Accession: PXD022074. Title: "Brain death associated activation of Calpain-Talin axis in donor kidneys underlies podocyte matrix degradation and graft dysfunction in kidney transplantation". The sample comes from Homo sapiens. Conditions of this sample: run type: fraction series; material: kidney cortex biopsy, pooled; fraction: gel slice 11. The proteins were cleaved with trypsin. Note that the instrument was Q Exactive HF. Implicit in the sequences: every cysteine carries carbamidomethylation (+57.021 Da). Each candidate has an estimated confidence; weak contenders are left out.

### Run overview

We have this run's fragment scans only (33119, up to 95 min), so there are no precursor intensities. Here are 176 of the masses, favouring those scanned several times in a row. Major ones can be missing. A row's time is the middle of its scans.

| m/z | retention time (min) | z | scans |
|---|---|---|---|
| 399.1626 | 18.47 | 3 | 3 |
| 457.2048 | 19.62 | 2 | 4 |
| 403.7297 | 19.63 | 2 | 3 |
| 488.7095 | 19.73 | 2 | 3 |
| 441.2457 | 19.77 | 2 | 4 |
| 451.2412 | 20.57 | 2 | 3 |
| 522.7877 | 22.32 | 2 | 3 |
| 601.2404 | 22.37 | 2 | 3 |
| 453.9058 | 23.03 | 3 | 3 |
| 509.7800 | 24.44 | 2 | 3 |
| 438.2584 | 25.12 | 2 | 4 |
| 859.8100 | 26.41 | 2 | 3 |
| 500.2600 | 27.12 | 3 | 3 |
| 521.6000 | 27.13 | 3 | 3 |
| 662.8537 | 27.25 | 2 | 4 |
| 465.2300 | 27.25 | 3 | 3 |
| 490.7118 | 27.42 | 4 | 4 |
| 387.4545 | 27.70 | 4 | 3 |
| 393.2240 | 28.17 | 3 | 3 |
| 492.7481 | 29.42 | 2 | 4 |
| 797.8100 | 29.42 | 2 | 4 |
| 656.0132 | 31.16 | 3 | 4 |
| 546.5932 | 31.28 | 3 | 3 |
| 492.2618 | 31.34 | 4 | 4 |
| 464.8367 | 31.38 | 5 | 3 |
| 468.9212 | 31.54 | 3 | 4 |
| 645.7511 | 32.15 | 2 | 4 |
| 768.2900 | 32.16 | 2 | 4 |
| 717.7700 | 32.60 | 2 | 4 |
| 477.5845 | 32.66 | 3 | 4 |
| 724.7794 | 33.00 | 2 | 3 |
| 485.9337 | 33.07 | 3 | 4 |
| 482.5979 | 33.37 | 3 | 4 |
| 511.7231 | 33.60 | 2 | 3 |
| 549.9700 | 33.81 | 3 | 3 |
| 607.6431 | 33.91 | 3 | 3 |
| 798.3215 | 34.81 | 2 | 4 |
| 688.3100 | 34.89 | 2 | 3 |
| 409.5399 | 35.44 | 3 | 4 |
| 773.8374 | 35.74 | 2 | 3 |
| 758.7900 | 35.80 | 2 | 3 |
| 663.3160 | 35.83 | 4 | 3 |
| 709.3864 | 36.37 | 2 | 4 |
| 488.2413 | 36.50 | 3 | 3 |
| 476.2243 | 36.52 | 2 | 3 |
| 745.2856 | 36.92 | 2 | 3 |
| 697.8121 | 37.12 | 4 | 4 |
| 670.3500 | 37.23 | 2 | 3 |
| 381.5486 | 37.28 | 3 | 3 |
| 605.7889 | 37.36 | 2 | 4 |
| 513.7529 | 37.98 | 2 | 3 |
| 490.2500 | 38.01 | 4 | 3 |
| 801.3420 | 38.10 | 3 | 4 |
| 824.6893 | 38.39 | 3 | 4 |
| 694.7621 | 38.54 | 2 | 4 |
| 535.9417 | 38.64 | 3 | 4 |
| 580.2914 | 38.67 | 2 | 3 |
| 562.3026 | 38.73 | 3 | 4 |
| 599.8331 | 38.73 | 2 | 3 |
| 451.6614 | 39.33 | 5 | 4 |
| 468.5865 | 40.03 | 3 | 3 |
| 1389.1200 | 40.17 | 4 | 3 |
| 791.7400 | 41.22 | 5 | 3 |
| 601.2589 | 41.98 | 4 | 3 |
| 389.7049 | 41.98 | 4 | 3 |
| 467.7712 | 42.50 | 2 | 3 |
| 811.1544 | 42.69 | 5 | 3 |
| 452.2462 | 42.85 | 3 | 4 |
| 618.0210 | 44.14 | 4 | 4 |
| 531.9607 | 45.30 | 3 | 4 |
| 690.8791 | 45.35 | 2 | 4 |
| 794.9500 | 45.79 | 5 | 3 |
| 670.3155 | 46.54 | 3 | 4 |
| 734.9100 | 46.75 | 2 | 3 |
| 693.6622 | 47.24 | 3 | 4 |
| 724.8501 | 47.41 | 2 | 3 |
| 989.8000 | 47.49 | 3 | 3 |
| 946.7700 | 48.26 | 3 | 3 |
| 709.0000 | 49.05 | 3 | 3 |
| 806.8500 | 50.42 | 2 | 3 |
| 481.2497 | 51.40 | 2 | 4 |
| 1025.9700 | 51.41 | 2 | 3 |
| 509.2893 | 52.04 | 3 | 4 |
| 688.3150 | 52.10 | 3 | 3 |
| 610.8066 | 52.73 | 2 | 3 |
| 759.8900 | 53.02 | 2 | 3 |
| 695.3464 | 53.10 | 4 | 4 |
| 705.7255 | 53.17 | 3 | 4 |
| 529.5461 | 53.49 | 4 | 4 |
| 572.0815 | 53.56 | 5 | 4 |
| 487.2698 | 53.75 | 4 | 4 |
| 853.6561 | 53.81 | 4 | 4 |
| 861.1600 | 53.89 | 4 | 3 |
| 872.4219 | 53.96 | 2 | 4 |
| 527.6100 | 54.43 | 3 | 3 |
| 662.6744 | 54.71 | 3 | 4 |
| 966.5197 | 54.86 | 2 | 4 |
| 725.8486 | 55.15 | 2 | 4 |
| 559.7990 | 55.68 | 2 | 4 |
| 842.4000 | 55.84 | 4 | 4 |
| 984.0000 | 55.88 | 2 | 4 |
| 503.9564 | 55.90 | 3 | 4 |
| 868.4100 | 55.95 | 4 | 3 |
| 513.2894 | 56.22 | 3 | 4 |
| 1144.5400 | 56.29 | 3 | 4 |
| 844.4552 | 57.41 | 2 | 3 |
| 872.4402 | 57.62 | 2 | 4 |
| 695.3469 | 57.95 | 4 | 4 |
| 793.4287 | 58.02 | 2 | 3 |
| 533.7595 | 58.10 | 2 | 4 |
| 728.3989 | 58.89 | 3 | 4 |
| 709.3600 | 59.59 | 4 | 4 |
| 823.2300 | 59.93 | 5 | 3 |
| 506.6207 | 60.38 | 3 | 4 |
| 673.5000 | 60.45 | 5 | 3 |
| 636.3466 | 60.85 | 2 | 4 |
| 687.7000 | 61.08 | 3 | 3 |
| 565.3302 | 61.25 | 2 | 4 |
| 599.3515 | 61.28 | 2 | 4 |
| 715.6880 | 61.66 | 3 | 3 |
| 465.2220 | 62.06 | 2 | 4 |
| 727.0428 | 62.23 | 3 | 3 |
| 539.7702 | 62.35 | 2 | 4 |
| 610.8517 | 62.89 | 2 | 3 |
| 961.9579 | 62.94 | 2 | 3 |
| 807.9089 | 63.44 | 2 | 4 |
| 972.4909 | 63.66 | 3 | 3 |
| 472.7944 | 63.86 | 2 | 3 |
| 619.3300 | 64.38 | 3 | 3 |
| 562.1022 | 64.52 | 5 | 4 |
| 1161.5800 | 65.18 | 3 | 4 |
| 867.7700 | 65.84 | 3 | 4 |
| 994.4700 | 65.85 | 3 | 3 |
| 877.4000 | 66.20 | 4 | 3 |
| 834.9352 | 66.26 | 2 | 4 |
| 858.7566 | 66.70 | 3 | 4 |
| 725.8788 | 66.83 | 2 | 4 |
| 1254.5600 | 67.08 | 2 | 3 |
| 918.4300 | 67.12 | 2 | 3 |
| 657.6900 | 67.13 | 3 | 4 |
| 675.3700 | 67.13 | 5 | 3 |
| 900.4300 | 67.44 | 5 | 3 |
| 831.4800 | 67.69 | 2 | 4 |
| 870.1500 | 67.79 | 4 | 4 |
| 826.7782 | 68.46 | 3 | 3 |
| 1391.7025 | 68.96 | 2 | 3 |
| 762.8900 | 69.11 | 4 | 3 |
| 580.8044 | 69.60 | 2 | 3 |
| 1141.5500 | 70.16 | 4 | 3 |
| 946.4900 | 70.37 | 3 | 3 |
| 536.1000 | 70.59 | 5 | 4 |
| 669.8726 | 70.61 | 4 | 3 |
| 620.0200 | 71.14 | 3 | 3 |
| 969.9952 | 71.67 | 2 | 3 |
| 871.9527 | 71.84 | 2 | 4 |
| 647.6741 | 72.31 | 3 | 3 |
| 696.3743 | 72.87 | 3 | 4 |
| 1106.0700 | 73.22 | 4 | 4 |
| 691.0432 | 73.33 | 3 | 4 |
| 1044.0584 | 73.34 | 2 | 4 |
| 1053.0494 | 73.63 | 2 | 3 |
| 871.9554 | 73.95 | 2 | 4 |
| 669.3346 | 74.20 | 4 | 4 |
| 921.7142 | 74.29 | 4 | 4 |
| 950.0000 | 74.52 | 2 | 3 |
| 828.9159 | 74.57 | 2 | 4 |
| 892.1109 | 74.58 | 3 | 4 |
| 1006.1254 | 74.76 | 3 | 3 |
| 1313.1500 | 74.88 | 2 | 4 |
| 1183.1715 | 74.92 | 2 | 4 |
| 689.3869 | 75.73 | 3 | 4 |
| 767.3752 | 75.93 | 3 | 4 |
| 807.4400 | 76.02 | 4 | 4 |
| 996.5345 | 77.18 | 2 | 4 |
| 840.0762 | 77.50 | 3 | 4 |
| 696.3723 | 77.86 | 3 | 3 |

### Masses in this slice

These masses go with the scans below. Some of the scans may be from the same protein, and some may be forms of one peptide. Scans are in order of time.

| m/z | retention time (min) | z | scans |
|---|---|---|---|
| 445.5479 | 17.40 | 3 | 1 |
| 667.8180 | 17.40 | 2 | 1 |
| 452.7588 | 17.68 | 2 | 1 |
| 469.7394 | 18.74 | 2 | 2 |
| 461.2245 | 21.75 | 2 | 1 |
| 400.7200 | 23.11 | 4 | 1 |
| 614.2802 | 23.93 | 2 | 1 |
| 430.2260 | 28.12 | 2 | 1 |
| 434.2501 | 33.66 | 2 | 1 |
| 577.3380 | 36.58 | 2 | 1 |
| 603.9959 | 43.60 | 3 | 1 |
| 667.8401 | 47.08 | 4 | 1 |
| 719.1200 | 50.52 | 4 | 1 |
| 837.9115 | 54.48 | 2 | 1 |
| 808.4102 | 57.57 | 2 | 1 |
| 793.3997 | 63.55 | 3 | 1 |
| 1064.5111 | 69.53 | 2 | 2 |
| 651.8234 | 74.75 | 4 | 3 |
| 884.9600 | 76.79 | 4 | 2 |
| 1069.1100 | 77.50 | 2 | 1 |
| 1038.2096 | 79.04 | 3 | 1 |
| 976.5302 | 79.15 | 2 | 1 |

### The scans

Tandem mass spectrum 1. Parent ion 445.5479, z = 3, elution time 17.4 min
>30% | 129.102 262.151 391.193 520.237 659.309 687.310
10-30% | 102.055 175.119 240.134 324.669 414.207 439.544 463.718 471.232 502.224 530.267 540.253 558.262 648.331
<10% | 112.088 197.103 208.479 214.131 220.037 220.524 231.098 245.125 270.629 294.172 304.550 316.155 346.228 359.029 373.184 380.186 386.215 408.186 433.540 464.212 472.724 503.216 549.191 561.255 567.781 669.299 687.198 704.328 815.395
Ranking:
1. GRAEGSEKEESR | secure
Source protein: Leucine-rich repeat-containing protein 47 (LRRC47, Q8N1G4)
Interpreted peaks: 102.055: imm. E; 112.088: imm. R-NH3; 175.119: y1; 197.103: b2-NH3; 214.131: b2; 245.125: y2-NH3; 262.151: y2; 270.629: b6-H2O++; 316.155: y5-NH3++; 324.669: y5++; 373.184: y3-H2O; 380.186: y6-H2O++; 386.215: a4; 391.193: y3; 414.207: b4; 439.544: p-H2O+++; 463.718: b9-H2O++; 464.212: b9-NH3++; 471.232: b5; 472.724: b9++; 502.224: y4-H2O; 520.237: y4; 530.267: a6; 540.253: b6-H2O; 558.262: b6; 561.255: y10++; 648.331: y5; 659.309: a7; 669.299: b7-H2O; 687.310: b7; 815.395: b8

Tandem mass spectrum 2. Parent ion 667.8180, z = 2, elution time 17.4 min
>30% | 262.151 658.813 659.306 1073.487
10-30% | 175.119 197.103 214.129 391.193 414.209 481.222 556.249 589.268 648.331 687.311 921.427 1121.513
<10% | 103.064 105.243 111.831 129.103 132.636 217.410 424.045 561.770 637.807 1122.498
Same neutral mass as scan 1, at another charge and at about the same time. Recurring here: scan 1's b2, b4, b7, y1, y2, y3 and y5.
Ranking:
1. GRAEGSEKEESR | secure
Source protein: Leucine-rich repeat-containing protein 47 (LRRC47, Q8N1G4)
Interpreted peaks: 175.119: y1; 197.103: b2-NH3; 214.129: b2; 262.151: y2; 391.193: y3; 414.209: b4; 648.331: y5; 658.813: p-H2O++; 659.306: p-NH3++; 687.311: b7; 921.427: y8; 1073.487: b10; 1121.513: y10

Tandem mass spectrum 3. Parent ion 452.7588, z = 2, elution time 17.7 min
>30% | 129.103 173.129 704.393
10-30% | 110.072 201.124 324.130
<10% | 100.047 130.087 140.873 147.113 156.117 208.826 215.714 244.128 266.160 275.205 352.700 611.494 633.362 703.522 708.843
Ranking:
1. SLADDKKK | probable
Source protein: Serine/threonine-protein kinase A-Raf (ARAF, P10398)
Interpreted peaks: 129.103: y1-H2O; 130.087: y1-NH3; 147.113: y1; 173.129: a2; 201.124: b2; 244.128: int DK; 275.205: y2; 352.700: y6++; 633.362: y5; 704.393: y6

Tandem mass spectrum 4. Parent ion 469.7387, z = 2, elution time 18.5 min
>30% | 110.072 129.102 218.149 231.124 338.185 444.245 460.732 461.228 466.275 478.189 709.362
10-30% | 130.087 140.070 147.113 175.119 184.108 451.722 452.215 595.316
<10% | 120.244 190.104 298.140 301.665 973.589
Ranking:
1. QTNEKYR | secure
Source protein: MAGUK p55 subfamily member 7 (MPP7, Q5T2T1)
Interpreted peaks: 175.119: y1; 338.185: y2; 460.732: p-H2O++; 461.228: p-NH3++; 466.275: y3; 595.316: y4; 709.362: y5

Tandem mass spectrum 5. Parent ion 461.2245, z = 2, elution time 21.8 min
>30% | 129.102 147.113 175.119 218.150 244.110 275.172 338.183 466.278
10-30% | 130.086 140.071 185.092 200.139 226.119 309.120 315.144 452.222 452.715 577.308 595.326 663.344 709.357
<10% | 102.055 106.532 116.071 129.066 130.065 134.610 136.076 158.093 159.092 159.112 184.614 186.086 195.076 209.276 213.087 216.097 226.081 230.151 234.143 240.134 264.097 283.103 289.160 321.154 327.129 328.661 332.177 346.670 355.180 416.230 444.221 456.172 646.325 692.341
Relative to scan 4, the neutral mass is about 17.03 Da lighter. Shared peaks include scan 4's y1, y2, y3, y4 and y5.
Ranking:
1. [Gln->pyro-Glu]-QTNEKYR | secure
Source protein: MAGUK p55 subfamily member 7 (MPP7, Q5T2T1)
Interpreted peaks: 102.055: imm. E; 136.076: imm. Y; 158.093: y1-NH3; 175.119: y1; 185.092: a2; 195.076: b2-H2O; 213.087: b2; 216.097: int TN; 289.160: y4-H2O++; 309.120: b3-H2O; 321.154: y2-NH3; 327.129: b3; 338.183: y2; 346.670: y5-NH3++; 355.180: y5++; 452.222: p-H2O++; 452.715: p-NH3++; 456.172: b4; 466.278: y3; 577.308: y4-H2O; 595.326: y4; 692.341: y5-NH3; 709.357: y5

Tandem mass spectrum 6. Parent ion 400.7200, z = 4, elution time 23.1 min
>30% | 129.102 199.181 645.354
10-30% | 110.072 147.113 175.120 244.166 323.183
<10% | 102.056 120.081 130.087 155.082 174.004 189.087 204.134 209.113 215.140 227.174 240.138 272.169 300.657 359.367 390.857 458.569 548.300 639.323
Ranking:
1. IIPGSKEETPSKEGK | probable
Source protein: MAGUK p55 subfamily member 7 (MPP7, Q5T2T1)
Interpreted peaks: 102.056: imm. E; 129.102: y1-H2O; 130.087: y1-NH3; 147.113: y1; 155.082: int PG; 199.181: a2; 204.134: y2; 227.174: b2; 323.183: y6++; 458.569: y13+++; 548.300: y5; 645.354: y6

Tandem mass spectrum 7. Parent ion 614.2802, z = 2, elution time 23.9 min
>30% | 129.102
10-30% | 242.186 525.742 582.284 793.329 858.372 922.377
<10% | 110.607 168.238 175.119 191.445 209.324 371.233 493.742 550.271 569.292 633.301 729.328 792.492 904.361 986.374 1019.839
Ranking:
1. LKECM[Oxidation]DM[Oxidation]LR | secure
Source protein: Glutaminase kidney isoform, mitochondrial (GLS, O94925)
Interpreted peaks: 175.119: y1; 242.186: b2; 371.233: b3; 550.271: y4; 582.284: p-CH4SO++; 633.301: y5-CH4SO; 729.328: b6-CH4SO; 793.329: b6; 922.377: y7-CH4SO; 986.374: y7

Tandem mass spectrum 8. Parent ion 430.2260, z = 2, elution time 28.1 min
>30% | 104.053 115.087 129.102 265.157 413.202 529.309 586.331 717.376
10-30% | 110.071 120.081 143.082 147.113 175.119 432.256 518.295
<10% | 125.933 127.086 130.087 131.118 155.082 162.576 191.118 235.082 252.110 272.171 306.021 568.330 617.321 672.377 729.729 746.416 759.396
Ranking:
1. AAMGPGISR | secure
Source protein: Phosphopentomutase (PGM2, Q96G03)
Interpreted peaks: 104.053: imm. M; 115.087: a2; 127.086: int GP-CO; 143.082: b2; 155.082: int GP; 175.119: y1; 265.157: y5++; 432.256: y4; 529.309: y5; 586.331: y6; 717.376: y7

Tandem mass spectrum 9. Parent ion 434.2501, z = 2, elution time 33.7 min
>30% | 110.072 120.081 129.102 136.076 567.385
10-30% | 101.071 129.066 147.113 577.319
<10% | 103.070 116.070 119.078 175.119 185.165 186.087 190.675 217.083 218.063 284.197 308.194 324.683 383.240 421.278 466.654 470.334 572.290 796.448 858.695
Ranking:
1. AGGDPPLLK | secure
Source protein: Protein phosphatase 1 regulatory subunit 16A (PPP1R16A, Q96I34)
Interpreted peaks: 101.071: a2; 129.066: b2; 129.102: y1-H2O; 147.113: y1; 186.087: b3; 284.197: y5++; 308.194: int PPL; 421.278: int PPLL; 470.334: y4; 567.385: y5; 796.448: y8

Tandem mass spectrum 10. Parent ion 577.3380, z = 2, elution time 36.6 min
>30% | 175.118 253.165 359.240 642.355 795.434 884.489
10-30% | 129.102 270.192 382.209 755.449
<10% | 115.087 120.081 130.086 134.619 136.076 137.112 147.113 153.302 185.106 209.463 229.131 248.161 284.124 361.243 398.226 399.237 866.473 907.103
Ranking:
1. LRELPADLAR | secure
Source protein: Leucine-rich repeat-containing protein 47 (LRRC47, Q8N1G4)
Interpreted peaks: 175.118: y1; 229.131: y2-NH3; 253.165: b2-NH3; 270.192: b2; 284.124: int PAD; 359.240: y3; 382.209: b3-NH3; 398.226: b7++; 399.237: b3; 642.355: y6; 755.449: y7; 795.434: b7; 866.473: y8-H2O; 884.489: y8

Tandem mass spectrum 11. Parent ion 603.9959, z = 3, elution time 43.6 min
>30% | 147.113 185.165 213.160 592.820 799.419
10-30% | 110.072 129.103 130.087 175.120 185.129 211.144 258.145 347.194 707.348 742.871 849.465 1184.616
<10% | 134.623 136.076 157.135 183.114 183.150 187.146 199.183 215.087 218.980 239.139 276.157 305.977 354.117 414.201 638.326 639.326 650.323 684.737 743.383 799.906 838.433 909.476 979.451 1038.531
Ranking:
1. IVLANDPDADRLAVAEK | secure
Source protein: Phosphopentomutase (PGM2, Q96G03)
Interpreted peaks: 129.103: y1-H2O; 130.087: y1-NH3; 147.113: y1; 157.135: int LA-CO; 185.129: int LA; 185.165: a2; 213.160: b2; 258.145: y2-H2O; 276.157: y2; 347.194: y3; 414.201: int LAND; 592.820: y11++; 650.323: y12++; 707.348: y13++; 742.871: y14++; 799.419: y15++; 838.433: b8; 909.476: b9; 1184.616: y11

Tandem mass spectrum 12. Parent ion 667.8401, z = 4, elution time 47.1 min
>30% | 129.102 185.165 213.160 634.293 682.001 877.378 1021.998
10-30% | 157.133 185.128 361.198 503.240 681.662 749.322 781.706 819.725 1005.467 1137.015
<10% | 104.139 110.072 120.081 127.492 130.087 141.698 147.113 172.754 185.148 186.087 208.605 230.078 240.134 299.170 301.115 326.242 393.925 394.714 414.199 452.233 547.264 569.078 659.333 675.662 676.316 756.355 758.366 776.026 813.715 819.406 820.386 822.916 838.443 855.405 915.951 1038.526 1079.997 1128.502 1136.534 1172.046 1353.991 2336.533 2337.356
Against scan 11, the neutral mass is about 858.37 Da heavier. Recurring here: scan 11's b2 and b8. Shifted by that mass, divided by the ion's charge: that scan's y1 to 1005.467 (y8 here), y11++ to 1021.998 (y18++ here), y13++ to 1136.534 (y20++ here), y14++ to 1172.046 (y21++ here).
Ranking:
1. IVLANDPDADRLAVAEKQDSGEWR | secure
Source protein: Phosphopentomutase (PGM2, Q96G03)
Interpreted peaks: 157.133: int LA-CO; 185.128: int LA; 185.165: a2; 186.087: int AN; 213.160: b2; 230.078: int ND; 299.170: int LAN; 301.115: int AND; 326.242: b3; 361.198: y2; 414.199: int LAND; 503.240: y8++; 547.264: y4; 634.293: y5; 681.662: y18+++; 682.001: y18+++ isotope; 749.322: y6; 781.706: y21+++; 819.406: y22+++; 822.916: y14++; 838.443: b8; 877.378: y7; 915.951: y16++; 1005.467: y8; 1021.998: y18++; 1136.534: y20++; 1172.046: y21++

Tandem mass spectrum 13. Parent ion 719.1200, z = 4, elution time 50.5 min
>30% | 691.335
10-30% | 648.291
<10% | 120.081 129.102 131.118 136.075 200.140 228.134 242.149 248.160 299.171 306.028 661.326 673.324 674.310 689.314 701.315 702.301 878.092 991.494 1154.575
Ranking: not identified

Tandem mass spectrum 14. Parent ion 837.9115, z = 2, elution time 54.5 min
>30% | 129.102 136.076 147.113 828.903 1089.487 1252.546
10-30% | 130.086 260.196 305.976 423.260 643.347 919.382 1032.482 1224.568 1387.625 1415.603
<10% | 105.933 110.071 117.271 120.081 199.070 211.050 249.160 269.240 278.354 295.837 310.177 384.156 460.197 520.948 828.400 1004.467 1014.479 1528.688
Ranking: unidentified

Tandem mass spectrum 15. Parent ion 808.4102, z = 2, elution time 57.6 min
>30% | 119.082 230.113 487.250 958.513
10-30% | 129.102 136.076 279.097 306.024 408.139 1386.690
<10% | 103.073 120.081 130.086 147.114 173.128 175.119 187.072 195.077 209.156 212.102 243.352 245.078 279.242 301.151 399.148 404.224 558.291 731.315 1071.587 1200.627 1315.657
Ranking:
1. TQADELPACLLSAAR | secure
Source protein: Serine/threonine-protein kinase A-Raf (ARAF, P10398)
Interpreted peaks: 175.119: y1; 187.072: int AD; 212.102: b2-H2O; 230.113: b2; 245.078: int DE; 301.151: b3; 399.148: b4-NH3; 404.224: y4; 958.513: y9; 1071.587: y10; 1200.627: y11; 1315.657: y12; 1386.690: y13

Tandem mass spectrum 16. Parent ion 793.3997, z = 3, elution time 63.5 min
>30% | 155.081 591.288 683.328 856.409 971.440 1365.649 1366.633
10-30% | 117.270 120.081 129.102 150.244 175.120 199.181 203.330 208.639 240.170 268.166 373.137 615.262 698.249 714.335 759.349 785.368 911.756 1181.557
Ranking:
1. LLQDEFPGIPSPLDAAVE[Methyl]CHR | outside chance
Source protein: Hemopexin (HPX, P02790), if the peptide is right
Interpreted peaks: 120.081: imm. F; 155.081: int PG; 175.120: y1; 199.181: a2; 268.166: int PGI; 591.288: y10++; 615.262: y4; 683.328: y12++; 714.335: y5; 785.368: y6; 856.409: y7; 971.440: y8; 1181.557: y10; 1365.649: y12

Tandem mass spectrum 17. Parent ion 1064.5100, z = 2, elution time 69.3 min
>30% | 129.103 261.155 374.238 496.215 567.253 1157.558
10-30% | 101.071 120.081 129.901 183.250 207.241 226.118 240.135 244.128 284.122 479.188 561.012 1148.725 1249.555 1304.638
Ranking:
1. [Gln->pyro-Glu]-QGVNNAEKFDYVMQFLNK | probable
Source protein: Glutaminase kidney isoform, mitochondrial (GLS, O94925)
Interpreted peaks: 101.071: imm. Q; 120.081: imm. F; 129.103: y1-H2O; 240.135: a3; 244.128: y2-NH3; 261.155: y2; 374.238: y3; 479.188: b5-NH3; 496.215: b5; 567.253: b6; 1157.558: y9; 1249.555: b11; 1304.638: y10

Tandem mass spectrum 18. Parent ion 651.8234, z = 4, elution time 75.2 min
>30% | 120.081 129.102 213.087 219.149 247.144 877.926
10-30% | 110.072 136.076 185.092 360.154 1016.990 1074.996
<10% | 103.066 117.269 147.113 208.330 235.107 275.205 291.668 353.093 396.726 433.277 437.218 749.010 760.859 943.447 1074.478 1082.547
Ranking:
1. FVIPDFMSFTSHIDELYESAKK | probable
Source protein: Glutaminase kidney isoform, mitochondrial (GLS, O94925)
Interpreted peaks: 110.072: imm. H; 120.081: imm. F; 129.102: y1-H2O; 136.076: imm. Y; 147.113: y1; 185.092: int PD-CO; 213.087: int PD; 219.149: a2; 235.107: int SF; 247.144: b2; 275.205: y2; 360.154: int PDF; 433.277: y4; 749.010: y19+++; 877.926: y15++; 943.447: y16++; 1016.990: y17++; 1082.547: y9

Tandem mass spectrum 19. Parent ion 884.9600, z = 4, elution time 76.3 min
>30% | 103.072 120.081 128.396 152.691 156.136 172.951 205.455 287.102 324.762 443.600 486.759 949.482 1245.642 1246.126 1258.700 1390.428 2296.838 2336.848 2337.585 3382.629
Ranking: no peptide assigned

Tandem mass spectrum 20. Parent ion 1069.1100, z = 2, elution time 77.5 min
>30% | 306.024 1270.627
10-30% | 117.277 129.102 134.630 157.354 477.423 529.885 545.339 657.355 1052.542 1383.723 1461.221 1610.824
Ranking:
1. VKSVINLLFAAYTGDVSALR | probable
Source protein: Glutaminase kidney isoform, mitochondrial (GLS, O94925)
Interpreted peaks: 545.339: y5; 1052.542: y10; 1270.627: y12; 1383.723: y13; 1610.824: y15

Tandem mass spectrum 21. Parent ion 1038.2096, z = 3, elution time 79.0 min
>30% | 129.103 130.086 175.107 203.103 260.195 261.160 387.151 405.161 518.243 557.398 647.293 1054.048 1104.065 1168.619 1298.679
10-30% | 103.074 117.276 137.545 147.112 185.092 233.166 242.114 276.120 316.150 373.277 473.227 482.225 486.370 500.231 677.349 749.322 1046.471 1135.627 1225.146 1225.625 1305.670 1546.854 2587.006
Ranking:
1. TTSDLFLEVTSATSLQICKDVMDALILK | probable
Source protein: Leucine-rich repeat-containing protein 47 (LRRC47, Q8N1G4)
Interpreted peaks: 129.103: y1-H2O; 130.086: y1-NH3; 147.112: y1; 175.107: a2; 185.092: b2-H2O; 203.103: b2; 233.166: int LF-CO; 260.195: y2; 261.160: int LF; 316.150: int SDL; 373.277: y3; 387.151: b4-H2O; 405.161: b4; 486.370: y4; 500.231: b5-H2O; 518.243: b5; 557.398: y5; 647.293: b6-H2O; 1054.048: y19++; 1305.670: y11; 1546.854: y13

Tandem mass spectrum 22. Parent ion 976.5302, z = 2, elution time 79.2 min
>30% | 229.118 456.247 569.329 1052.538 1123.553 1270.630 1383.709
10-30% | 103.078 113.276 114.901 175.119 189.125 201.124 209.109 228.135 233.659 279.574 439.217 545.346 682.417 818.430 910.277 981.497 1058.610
Compared with scan 20, the neutral mass is about 185.16 Da lighter. Shared peaks include that scan's y5, y10, y12 and y13.
Ranking:
1. [Acetyl]-SVINLLFAAYTGDVSALR | probable
Source protein: Glutaminase kidney isoform, mitochondrial (GLS, O94925)
Interpreted peaks: 175.119: y1; 201.124: a2; 228.135: int IN; 229.118: b2; 439.217: b4-NH3; 456.247: b4; 545.346: y5; 569.329: b5; 682.417: b6; 818.430: y8; 981.497: y9; 1052.538: y10; 1123.553: y11; 1270.630: y12; 1383.709: y13

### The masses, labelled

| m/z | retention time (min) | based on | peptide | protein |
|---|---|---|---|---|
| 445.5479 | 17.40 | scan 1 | GRAEGSEKEESR | LRRC47 |
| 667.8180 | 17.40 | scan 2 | GRAEGSEKEESR | LRRC47 |
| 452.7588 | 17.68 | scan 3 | SLADDKKK | ARAF |
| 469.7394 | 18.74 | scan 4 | QTNEKYR | MPP7 |
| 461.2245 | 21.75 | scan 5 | [Gln->pyro-Glu]-QTNEKYR | MPP7 |
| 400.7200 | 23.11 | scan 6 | IIPGSKEETPSKEGK | MPP7 |
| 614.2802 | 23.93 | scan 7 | LKECM[Oxidation]DM[Oxidation]LR | GLS |
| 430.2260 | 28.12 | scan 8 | AAMGPGISR | PGM2 |
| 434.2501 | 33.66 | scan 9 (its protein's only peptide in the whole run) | AGGDPPLLK | PPP1R16A (rests on one peptide) |
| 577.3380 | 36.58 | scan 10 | LRELPADLAR | LRRC47 |
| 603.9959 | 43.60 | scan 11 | IVLANDPDADRLAVAEK | PGM2 |
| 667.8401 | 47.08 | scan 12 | IVLANDPDADRLAVAEKQDSGEWR | PGM2 |
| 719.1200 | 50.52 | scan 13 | not assigned | - |
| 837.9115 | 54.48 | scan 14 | not assigned | - |
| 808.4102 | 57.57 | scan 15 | TQADELPACLLSAAR | ARAF |
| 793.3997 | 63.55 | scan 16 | LLQDEFPGIPSPLDAAVE[Methyl]CHR (only a guess) | HPX, if the peptide is right |
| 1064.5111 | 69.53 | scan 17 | [Gln->pyro-Glu]-QGVNNAEKFDYVMQFLNK | GLS |
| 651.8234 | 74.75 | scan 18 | FVIPDFMSFTSHIDELYESAKK | GLS |
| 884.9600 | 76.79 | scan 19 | not assigned | - |
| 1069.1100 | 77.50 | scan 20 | VKSVINLLFAAYTGDVSALR | GLS |
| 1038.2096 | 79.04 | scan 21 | TTSDLFLEVTSATSLQICKDVMDALILK | LRRC47 |
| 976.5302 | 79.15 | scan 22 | [Acetyl]-SVINLLFAAYTGDVSALR | GLS |

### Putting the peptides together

- Scans 1, 2, 10 and 21: 3 peptides of Leucine-rich repeat-containing protein 47 (LRRC47, Q8N1G4). These scans cover residues 141-150, 270-281 and 475-502 of its 583 residues.
- Scans 3 and 15: 2 peptides of Serine/threonine-protein kinase A-Raf (ARAF, P10398). These scans cover residues 283-290 and 589-603 of its 606 residues.
- Scans 4, 5 and 6: 2 peptides of MAGUK p55 subfamily member 7 (MPP7, Q5T2T1). These scans cover residues 216-230 and 363-369 of its 576 residues.
- Scans 7, 17, 18, 20 and 22: 5 peptides of Glutaminase kidney isoform, mitochondrial (GLS, O94925). These scans cover residues 175-183, 219-240, 347-364 and 551-570 of its 669 residues.
- Scans 8, 11 and 12: 3 peptides of Phosphopentomutase (PGM2, Q96G03). These scans cover residues 64-72 and 317-340 of its 612 residues.